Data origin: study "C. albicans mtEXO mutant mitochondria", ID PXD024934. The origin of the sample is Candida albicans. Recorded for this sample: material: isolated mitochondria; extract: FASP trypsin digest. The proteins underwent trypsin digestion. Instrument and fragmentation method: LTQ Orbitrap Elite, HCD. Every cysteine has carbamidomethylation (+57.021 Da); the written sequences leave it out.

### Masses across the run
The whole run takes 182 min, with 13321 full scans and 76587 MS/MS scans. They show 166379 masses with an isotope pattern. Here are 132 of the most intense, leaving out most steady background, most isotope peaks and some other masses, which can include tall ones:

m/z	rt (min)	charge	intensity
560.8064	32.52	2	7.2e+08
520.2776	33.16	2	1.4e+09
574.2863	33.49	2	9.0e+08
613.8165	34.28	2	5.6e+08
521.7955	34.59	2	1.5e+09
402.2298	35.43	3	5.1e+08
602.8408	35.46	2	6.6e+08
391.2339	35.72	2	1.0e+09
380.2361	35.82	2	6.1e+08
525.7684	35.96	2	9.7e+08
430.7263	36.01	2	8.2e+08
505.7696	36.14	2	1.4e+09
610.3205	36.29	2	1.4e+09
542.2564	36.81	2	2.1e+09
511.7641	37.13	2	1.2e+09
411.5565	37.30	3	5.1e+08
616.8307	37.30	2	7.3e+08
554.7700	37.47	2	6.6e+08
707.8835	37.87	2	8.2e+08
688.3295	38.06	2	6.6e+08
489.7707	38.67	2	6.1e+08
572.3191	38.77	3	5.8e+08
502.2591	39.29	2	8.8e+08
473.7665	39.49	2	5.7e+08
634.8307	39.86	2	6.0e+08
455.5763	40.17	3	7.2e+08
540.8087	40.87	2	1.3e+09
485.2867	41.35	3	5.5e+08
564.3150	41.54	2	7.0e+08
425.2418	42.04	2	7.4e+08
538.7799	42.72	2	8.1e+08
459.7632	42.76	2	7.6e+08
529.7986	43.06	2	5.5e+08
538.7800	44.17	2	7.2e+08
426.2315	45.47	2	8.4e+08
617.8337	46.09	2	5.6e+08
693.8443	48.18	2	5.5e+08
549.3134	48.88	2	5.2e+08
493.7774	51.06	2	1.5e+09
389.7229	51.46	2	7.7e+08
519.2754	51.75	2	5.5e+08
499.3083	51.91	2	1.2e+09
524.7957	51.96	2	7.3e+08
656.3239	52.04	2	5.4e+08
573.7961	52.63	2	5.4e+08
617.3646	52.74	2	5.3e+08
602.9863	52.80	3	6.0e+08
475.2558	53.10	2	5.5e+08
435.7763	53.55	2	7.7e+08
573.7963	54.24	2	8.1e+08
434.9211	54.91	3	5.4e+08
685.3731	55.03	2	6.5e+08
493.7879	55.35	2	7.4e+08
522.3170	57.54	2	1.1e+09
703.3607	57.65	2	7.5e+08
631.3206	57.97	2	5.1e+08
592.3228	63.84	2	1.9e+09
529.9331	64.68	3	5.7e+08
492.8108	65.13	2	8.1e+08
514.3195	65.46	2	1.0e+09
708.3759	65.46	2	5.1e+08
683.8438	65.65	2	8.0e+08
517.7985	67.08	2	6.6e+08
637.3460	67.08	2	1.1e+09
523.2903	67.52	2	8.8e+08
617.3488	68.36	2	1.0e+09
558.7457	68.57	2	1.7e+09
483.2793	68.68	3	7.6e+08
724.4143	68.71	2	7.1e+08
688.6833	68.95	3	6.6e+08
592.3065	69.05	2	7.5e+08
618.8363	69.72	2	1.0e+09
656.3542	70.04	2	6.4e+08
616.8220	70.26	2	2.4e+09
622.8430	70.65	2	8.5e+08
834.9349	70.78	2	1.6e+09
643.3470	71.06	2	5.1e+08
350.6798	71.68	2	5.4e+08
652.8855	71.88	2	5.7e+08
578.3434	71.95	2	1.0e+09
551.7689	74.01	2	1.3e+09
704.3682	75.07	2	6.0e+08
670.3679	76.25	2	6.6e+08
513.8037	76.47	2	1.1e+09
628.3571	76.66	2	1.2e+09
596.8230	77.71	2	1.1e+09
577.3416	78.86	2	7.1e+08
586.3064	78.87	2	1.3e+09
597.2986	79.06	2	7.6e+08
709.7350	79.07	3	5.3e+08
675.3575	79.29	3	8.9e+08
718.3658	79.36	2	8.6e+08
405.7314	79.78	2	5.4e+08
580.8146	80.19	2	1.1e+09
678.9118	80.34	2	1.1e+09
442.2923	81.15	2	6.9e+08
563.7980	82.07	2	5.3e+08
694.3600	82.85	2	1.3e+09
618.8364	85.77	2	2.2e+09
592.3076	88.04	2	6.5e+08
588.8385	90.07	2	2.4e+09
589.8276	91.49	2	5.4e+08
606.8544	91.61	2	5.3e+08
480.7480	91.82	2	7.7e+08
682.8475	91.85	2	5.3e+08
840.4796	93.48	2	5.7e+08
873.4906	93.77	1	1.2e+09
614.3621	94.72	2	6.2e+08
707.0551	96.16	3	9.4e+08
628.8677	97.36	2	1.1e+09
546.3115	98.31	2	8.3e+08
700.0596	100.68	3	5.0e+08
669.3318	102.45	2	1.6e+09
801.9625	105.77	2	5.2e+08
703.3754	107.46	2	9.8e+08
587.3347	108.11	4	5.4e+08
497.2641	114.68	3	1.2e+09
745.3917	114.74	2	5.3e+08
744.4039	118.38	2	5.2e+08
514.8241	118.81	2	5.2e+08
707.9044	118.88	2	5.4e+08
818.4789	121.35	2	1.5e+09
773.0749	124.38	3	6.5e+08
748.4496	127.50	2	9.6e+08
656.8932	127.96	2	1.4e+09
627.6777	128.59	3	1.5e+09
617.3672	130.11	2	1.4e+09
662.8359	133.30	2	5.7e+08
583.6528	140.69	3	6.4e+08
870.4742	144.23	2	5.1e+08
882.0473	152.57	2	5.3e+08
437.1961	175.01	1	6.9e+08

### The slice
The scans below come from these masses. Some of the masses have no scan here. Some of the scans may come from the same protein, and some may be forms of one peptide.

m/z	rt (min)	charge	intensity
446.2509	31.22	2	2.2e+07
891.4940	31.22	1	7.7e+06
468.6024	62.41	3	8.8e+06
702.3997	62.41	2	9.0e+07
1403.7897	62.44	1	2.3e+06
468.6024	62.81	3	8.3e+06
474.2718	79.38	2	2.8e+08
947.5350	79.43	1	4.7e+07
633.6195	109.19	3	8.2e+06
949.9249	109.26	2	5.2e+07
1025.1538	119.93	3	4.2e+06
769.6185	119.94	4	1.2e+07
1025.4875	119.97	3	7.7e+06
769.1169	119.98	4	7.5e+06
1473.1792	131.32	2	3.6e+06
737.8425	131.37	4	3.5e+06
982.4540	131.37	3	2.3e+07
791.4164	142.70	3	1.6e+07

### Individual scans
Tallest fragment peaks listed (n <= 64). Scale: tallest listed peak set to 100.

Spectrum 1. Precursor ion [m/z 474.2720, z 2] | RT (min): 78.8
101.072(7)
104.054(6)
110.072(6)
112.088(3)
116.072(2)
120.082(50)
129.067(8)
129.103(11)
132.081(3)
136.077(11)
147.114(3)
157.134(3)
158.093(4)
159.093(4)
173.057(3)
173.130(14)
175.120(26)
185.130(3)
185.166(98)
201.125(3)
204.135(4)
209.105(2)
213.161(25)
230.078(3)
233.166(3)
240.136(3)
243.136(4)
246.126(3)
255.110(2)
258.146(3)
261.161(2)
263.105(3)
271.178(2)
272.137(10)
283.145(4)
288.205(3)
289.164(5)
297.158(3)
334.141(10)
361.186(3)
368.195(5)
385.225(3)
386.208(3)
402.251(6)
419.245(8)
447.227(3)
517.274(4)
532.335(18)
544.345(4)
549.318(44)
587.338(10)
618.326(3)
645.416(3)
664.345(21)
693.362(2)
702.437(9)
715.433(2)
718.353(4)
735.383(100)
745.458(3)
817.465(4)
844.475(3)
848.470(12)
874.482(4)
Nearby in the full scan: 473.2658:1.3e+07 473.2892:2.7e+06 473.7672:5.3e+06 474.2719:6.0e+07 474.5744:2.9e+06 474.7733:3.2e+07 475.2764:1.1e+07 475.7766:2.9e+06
Identified fragments:
735.383	y6+
185.166	a2+
120.082	imm. F
549.318	y4+
175.120	y1+
213.161	b2+
664.345	y5+
848.470	y7+
334.141	internal ADF
272.137	y2-NH3+
402.251	y3+
368.195	y6++
289.164	y2+
158.093	y1-NH3+
718.353	y6-NH3+
385.225	y3-NH3+
157.134	internal IA-CO
185.130	internal IA
112.088	imm. R-NH3
447.227	internal IADF
233.166	internal FL-CO
263.105	internal DF
261.161	internal FL
Best candidate: VIADFLNR (confidence 99%)
Probably mixed in: AGDGLLMIR, 2+, precursor 473.27. Ions: b2+ 129.067, y2+ 288.205, y3+ 419.245, y4+ 532.335, y5+ 645.416, y6+ 702.437, y7+ 817.465, y8+ 874.482

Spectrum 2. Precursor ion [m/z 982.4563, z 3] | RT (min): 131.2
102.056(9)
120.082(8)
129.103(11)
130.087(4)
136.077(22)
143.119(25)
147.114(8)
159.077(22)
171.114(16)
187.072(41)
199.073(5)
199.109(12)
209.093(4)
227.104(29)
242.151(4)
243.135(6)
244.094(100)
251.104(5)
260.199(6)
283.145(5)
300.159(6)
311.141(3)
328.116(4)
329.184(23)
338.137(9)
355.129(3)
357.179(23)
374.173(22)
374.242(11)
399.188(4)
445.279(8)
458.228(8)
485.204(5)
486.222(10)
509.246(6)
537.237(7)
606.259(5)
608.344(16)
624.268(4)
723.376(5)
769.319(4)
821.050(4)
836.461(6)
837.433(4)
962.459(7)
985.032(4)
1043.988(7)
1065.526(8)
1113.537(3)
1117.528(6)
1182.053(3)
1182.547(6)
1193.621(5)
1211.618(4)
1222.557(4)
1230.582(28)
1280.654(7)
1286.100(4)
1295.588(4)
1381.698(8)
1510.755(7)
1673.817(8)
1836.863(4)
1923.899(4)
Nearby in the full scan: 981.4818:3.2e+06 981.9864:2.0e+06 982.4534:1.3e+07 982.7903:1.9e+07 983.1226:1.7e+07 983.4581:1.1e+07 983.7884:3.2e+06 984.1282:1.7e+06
Identified fragments:
244.094	b3+
187.072	b2+
227.104	internal EP
1230.582	y20++
143.119	internal GL-CO
357.179	b4+
329.184	a4+
136.077	imm. Y
159.077	a2+
374.173	internal PEF
608.344	y5+
171.114	internal GL
199.109	internal EP-CO
129.103	y1-H2O+
374.242	y3+
486.222	b5+
102.056	imm. E
147.114	y1+
1065.526	y9+
120.082	imm. F
445.279	y4+
458.228	a5+
1381.698	y12+
1673.817	y14+
1510.755	y13+
537.237	internal PEFY
1280.654	y11+
962.459	y16++
1043.988	y17++
260.199	y2+
243.135	internal LE
1117.528	y18++
836.461	y7+
300.159	internal GLE
1182.547	y19++ isotope
723.376	y6+
1193.621	y10+
283.145	internal FY-CO
251.104	internal YS
1923.899	y16+
242.151	internal AGL
624.268	internal PEFYS
209.093	internal EP-H2O
1286.100	y21-H2O++
1836.863	y15+
130.087	y1-NH3+
1182.053	y19++
311.141	internal FY
Best candidate: DAGLEPEFYSYYETSKNDLDYANLK (confidence 99%)

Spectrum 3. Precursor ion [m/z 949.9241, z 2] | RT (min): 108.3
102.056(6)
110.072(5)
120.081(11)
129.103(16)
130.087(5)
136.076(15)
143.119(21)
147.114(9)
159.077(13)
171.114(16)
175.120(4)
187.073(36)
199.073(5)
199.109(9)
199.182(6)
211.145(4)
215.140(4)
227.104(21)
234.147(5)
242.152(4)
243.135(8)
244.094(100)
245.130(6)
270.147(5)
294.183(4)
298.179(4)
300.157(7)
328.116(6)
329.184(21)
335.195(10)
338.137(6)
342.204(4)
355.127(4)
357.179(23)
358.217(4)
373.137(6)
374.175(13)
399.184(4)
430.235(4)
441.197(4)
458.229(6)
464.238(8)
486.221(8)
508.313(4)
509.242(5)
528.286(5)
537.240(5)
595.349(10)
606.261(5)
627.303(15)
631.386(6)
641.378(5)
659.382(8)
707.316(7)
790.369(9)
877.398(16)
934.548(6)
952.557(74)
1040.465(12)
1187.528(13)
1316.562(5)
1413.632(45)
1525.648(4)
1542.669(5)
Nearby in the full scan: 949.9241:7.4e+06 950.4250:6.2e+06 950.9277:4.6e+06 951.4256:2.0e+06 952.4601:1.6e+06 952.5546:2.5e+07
Relative to scan 2, this peptide measures about 1046.51 Da lighter. Shared peaks include that scan's b2+, b3+, b4+, b5+ and y1+. Moved by the same mass, divided by the ion's charge: scan 2's y11+ to 234.147 (y2+ here), y13+ to 464.238 (y4+ here), y14+ to 627.303 (y5+ here), y16+ to 877.398 (y7+ here), y20++ to 707.316 (y11++ here).
Identified fragments:
244.094	b3+
1413.632	y11+
187.073	b2+
357.179	b4+
227.104	internal EP
329.184	a4+
143.119	internal GL-CO
877.398	y7+
171.114	internal GL
129.103	y1-H2O+
627.303	y5+
136.076	imm. Y
374.175	internal PEF
1187.528	y9+
159.077	a2+
1040.465	y8+
120.081	imm. F
335.195	y3+
147.114	y1+
199.109	internal EP-CO
790.369	y6+
464.238	y4+
243.135	internal LE
486.221	b5+
300.157	internal GLE
707.316	y11++
458.229	a5+
102.056	imm. E
234.147	y2+
1542.669	y12+
130.087	y1-NH3+
1316.562	y10+
537.240	internal PEFY
215.140	internal LE-CO
1525.648	y12-NH3+
242.152	internal AGL
Best candidate: DAGLEPEFYSYYETSK (confidence 99%)

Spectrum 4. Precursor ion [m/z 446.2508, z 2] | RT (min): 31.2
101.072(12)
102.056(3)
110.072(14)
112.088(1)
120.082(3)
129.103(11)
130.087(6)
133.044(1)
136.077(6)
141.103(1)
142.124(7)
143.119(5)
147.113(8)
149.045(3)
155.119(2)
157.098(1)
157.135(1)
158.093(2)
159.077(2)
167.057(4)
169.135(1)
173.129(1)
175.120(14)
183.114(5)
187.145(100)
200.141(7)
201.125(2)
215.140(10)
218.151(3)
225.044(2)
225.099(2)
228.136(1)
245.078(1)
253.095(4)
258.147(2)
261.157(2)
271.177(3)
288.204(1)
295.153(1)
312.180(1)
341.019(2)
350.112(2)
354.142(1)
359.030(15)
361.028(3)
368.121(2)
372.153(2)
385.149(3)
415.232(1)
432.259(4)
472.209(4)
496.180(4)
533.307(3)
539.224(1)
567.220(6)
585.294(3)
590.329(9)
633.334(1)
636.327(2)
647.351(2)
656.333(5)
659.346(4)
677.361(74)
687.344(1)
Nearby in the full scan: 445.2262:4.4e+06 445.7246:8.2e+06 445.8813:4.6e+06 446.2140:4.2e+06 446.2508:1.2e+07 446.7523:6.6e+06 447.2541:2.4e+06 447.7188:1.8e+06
Identified fragments:
187.145	a2+
677.361	y7+
175.120	y1+
215.140	b2+
590.329	y6+
183.114	internal IS-H2O
659.346	y7-H2O+
432.259	y4+
533.307	y5+
271.177	y2-NH3+
258.147	internal ISG
158.093	y1-NH3+
201.125	internal IS
159.077	internal GT
112.088	imm. R-NH3
288.204	y2+
173.129	internal IS-CO
415.232	y4-NH3+
Best candidate: TISGTGSLR (confidence 99%)

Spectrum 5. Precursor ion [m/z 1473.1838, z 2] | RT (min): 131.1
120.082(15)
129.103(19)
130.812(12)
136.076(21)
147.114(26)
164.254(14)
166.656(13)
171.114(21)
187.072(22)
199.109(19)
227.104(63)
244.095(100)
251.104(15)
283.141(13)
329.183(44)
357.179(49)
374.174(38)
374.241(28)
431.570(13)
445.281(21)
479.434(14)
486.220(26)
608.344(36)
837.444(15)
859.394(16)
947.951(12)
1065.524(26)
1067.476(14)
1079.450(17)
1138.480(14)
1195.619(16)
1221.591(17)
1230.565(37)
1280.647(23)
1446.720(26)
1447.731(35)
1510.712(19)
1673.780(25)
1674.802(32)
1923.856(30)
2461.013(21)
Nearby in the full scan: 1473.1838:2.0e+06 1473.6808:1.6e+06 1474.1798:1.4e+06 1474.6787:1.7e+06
Same neutral mass as scan 2, in a different charge state and at about the same time. Shared peaks include scan 2's b5+, y1+, y3+, y4+, y5+, y9+, y11+ and y20++.
Identified fragments:
244.095	b3+
227.104	internal EP
357.179	b4+
329.183	a4+
374.174	internal PEF
1230.565	y20++
608.344	y5+
374.241	y3+
1065.524	y9+
486.220	b5+
147.114	y1+
1673.780	y14+
1280.647	y11+
187.072	b2+
445.281	y4+
136.076	imm. Y
171.114	internal GL
1510.712	y13+
129.103	y1-H2O+
199.109	internal EP-CO
859.394	b8+
120.082	imm. F
251.104	internal YS
Best candidate: DAGLEPEFYSYYETSKNDLDYANLK (confidence 99%)

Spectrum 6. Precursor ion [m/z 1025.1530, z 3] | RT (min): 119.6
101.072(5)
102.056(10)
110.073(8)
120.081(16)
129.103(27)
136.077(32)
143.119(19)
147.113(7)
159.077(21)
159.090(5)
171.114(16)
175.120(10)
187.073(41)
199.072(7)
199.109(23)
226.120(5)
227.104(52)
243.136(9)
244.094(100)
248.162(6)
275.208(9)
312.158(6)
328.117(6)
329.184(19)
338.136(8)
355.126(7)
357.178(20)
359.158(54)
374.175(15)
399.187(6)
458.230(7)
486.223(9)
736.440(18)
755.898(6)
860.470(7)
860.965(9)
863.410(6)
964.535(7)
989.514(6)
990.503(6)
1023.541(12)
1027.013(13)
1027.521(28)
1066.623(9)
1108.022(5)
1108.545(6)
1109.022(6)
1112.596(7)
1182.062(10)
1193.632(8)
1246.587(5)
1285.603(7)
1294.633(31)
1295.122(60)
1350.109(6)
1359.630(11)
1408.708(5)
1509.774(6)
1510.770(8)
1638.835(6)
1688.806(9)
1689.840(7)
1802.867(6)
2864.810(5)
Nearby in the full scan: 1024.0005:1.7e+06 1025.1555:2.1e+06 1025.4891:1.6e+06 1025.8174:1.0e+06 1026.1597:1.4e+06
Against scan 5, this peptide measures about 128.08 Da heavier. Recurring here: that scan's b2+, b3+, b4+, b5+ and y1+. Shifted by that mass, divided by the ion's charge: scan 5's y5+ to 736.440 (y6+ here), y9+ to 1193.632 (y10+ here), y20++ to 1294.633 (y21++ here).
Identified fragments:
244.094	b3+
187.073	b2+
136.077	imm. Y
1294.633	y21++
129.103	y1-H2O+
159.077	a2+
357.178	b4+
329.184	a4+
736.440	y6+
120.081	imm. F
374.175	internal PEF
102.056	imm. E
275.208	y2+
486.223	b5+
1510.770	y13+ isotope
1193.632	y10+
147.113	y1+
964.535	y8+
1285.603	y21-H2O++
458.230	a5+
1509.774	y13+
1638.835	y14+
1108.022	y18++
Best candidate: DAGLEPEFYSYYETSKNDLDYANLKK (confidence 90%)

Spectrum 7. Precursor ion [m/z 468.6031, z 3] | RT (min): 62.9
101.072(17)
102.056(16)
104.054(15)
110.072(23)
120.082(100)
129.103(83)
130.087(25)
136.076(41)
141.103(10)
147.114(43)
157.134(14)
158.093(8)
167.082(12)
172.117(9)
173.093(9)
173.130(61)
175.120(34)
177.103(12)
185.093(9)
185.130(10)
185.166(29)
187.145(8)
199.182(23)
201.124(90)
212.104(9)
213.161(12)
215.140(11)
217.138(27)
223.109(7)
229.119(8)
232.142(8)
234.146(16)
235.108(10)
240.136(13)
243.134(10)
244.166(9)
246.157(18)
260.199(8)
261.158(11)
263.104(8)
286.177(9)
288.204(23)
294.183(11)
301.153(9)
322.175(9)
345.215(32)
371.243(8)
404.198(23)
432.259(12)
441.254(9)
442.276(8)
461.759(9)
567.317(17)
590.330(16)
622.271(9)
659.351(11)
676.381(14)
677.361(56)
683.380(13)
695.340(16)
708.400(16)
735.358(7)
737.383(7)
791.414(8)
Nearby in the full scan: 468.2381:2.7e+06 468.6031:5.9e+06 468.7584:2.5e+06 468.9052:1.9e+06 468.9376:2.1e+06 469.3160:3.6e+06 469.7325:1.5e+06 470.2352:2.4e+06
Relative to scan 4, the neutral mass is about 512.30 Da heavier. The peaks in common include that scan's y1+, y2+, y4+, y6+ and y7+.
Identified fragments:
677.361	y7+
175.120	y1+
185.166	a2+
288.204	y2+
101.072	imm. Q
590.330	y6+
213.161	b2+
432.259	y4+
659.351	y7-H2O+
158.093	y1-NH3+
Best candidate: IVTAQTISGTGSLR (confidence 90%)

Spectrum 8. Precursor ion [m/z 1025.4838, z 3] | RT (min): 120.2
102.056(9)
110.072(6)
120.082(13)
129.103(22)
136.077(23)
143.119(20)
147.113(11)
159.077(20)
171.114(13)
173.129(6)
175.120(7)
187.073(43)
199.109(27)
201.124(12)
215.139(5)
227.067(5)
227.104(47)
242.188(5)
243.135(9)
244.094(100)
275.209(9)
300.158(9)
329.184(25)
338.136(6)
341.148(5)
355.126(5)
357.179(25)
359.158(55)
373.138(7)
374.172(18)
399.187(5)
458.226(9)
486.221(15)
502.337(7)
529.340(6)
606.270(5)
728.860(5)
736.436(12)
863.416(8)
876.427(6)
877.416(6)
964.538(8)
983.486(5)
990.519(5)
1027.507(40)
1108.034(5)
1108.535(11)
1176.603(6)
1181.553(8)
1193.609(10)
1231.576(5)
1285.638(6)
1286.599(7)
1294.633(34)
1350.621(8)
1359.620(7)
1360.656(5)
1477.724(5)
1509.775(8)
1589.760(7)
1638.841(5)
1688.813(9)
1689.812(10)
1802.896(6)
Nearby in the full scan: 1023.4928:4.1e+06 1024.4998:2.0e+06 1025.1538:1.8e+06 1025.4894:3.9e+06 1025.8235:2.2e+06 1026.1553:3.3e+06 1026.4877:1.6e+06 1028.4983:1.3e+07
Identified fragments:
244.094	b3+
227.104	internal EP
187.073	b2+
1294.633	y21++
199.109	internal EP-CO
329.184	a4+
357.179	b4+
136.077	imm. Y
129.103	y1-H2O+
143.119	internal GL-CO
159.077	a2+
374.172	internal PEF
486.221	b5+
120.082	imm. F
171.114	internal GL
736.436	y6+
1108.535	y18++ isotope
147.113	y1+
1193.609	y10+
458.226	a5+
300.158	internal GLE
243.135	internal LE
102.056	imm. E
275.209	y2+
1181.553	y19++
1509.775	y13+
964.538	y8+
1350.621	y22-NH3++
502.337	y4+
1176.603	y10-NH3+
1638.841	y14+
215.139	internal LE-CO
242.188	internal LK
1108.034	y18++
Best candidate: DAGLEPEFYSYYETSKNDLDYANLKK picked at isotope +1 (confidence 80%); alternatively other (confidence 20%)

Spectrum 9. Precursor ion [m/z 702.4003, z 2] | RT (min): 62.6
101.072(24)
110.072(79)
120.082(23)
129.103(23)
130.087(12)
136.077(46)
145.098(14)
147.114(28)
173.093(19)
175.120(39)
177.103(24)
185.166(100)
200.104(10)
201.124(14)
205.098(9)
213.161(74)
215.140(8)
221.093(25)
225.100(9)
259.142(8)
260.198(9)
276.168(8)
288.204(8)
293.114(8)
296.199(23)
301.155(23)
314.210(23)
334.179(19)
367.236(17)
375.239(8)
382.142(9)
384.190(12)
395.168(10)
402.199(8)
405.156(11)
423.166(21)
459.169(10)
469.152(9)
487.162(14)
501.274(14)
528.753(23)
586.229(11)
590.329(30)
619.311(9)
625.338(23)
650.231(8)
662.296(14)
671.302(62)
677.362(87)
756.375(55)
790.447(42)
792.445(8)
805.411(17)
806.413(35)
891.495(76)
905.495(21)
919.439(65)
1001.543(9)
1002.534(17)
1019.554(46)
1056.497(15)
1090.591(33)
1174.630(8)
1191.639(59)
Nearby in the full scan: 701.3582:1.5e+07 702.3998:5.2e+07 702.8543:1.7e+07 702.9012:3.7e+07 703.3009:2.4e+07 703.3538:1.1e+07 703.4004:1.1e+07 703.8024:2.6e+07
Same neutral mass as scan 7, in a different charge state and at about the same time. Shared peaks include scan 7's b2+, y1+, y2+, y6+ and y7+.
Identified fragments:
185.166	a2+
677.362	y7+
891.495	y9+
213.161	b2+
1191.639	y12+
1019.554	y10+
790.447	y8+
175.120	y1+
1090.591	y11+
590.329	y6+
101.072	imm. Q
314.210	b3+
296.199	b3-H2O+
301.155	internal TAQ
173.093	internal TA
1002.534	y10-NH3+
367.236	b4-H2O+
501.274	y10-H2O++
201.124	internal VT
145.098	internal TA-CO
200.104	internal AQ
1001.543	y10-H2O+
375.239	y3+
288.204	y2+
215.140	internal TI
402.199	internal TAQT
Best candidate: IVTAQTISGTGSLR (confidence 99%)

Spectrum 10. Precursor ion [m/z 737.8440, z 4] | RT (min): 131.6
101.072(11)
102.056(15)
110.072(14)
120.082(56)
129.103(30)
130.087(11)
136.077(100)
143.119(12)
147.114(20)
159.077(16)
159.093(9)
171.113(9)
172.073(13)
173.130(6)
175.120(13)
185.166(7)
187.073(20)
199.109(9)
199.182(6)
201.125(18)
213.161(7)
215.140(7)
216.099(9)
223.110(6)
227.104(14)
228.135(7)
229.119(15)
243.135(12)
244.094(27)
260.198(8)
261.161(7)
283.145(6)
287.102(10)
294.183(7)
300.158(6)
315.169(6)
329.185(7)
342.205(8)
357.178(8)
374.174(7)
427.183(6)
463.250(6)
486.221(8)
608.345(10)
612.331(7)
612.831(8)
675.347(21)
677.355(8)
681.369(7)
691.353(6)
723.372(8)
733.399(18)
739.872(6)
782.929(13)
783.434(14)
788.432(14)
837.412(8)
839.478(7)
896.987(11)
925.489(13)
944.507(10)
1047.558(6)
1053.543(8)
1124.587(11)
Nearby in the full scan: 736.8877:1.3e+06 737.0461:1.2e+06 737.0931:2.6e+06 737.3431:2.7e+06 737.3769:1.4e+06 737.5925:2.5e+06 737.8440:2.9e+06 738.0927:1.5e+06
Identified fragments:
136.077	imm. Y
120.082	imm. F
129.103	y1-H2O+
244.094	b3+
187.073	b2+
147.114	y1+
159.077	a2+
102.056	imm. E
130.087	y1-NH3+
608.345	y5+
216.099	a3+
486.221	b5+
357.178	b4+
837.412	y14++
723.372	y6+
260.198	y2+
329.185	a4+
374.174	internal PEF
691.353	y12++
300.158	internal GLE
Best candidate: DAGLEPEFYSYYETSKNDLDYANLK picked at isotope +3 (confidence 90%)

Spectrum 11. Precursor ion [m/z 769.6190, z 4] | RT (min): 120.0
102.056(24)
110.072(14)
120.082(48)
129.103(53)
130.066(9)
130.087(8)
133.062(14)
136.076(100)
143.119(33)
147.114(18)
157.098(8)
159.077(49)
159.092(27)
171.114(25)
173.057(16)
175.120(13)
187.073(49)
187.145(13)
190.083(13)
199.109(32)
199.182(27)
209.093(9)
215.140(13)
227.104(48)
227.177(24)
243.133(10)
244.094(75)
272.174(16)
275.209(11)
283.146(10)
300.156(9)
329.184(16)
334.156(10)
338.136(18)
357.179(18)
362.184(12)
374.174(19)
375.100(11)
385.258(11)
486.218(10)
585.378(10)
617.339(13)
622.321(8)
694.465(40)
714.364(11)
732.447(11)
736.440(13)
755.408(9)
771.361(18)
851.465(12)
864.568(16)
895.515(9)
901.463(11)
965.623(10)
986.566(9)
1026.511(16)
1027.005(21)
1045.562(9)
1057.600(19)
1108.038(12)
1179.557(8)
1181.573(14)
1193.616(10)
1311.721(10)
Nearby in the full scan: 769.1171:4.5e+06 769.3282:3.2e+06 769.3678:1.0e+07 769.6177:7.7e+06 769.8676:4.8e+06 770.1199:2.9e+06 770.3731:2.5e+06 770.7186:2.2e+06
Identified fragments:
136.076	imm. Y
244.094	b3+
129.103	y1-H2O+
159.077	a2+
187.073	b2+
120.082	imm. F
102.056	imm. E
1027.005	y17++ isotope
374.174	internal PEF
147.114	y1+
357.179	b4+
329.184	a4+
1026.511	y17++
1181.573	y19++
736.440	y6+
1108.038	y18++
851.465	y7+
275.209	y2+
901.463	y15++
1193.616	y10+
486.218	b5+
755.408	y13++
300.156	internal GLE
130.087	y1-NH3+
Best candidate: DAGLEPEFYSYYETSKNDLDYANLKK picked at isotope +2 (confidence 99%)

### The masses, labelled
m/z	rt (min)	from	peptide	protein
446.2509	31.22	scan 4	TISGTGSLR	AAT1
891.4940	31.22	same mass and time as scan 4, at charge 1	TISGTGSLR	AAT1
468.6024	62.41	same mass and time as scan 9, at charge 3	IVTAQTISGTGSLR	AAT1
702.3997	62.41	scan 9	IVTAQTISGTGSLR	AAT1
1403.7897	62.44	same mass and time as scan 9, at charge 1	IVTAQTISGTGSLR	AAT1
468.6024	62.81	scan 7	IVTAQTISGTGSLR	AAT1
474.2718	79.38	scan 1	VIADFLNR	AAT1
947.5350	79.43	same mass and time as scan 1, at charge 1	VIADFLNR	AAT1
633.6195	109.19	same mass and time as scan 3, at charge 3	DAGLEPEFYSYYETSK	AAT1
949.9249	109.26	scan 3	DAGLEPEFYSYYETSK	AAT1
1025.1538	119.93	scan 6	DAGLEPEFYSYYETSKNDLDYANLKK	AAT1
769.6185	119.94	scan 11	DAGLEPEFYSYYETSKNDLDYANLKK picked at isotope +2	AAT1
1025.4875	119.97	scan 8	DAGLEPEFYSYYETSKNDLDYANLKK picked at isotope +1 (uncertain)	AAT1, if the peptide is right
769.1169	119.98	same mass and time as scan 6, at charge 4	DAGLEPEFYSYYETSKNDLDYANLKK	AAT1
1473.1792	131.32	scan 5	DAGLEPEFYSYYETSKNDLDYANLK	AAT1
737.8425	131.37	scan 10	DAGLEPEFYSYYETSKNDLDYANLK picked at isotope +3	AAT1
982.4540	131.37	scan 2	DAGLEPEFYSYYETSKNDLDYANLK	AAT1
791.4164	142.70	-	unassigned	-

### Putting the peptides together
- Scans 1, 2, 3, 4, 5, 6, 7, 9, 10 and 11: 6 peptides of Aspartate transaminase (AAT1, A0A1D8PHC9). These scans cover residues 129-150 and 173-198 of its 437 residues. Scan 8 may belong here too.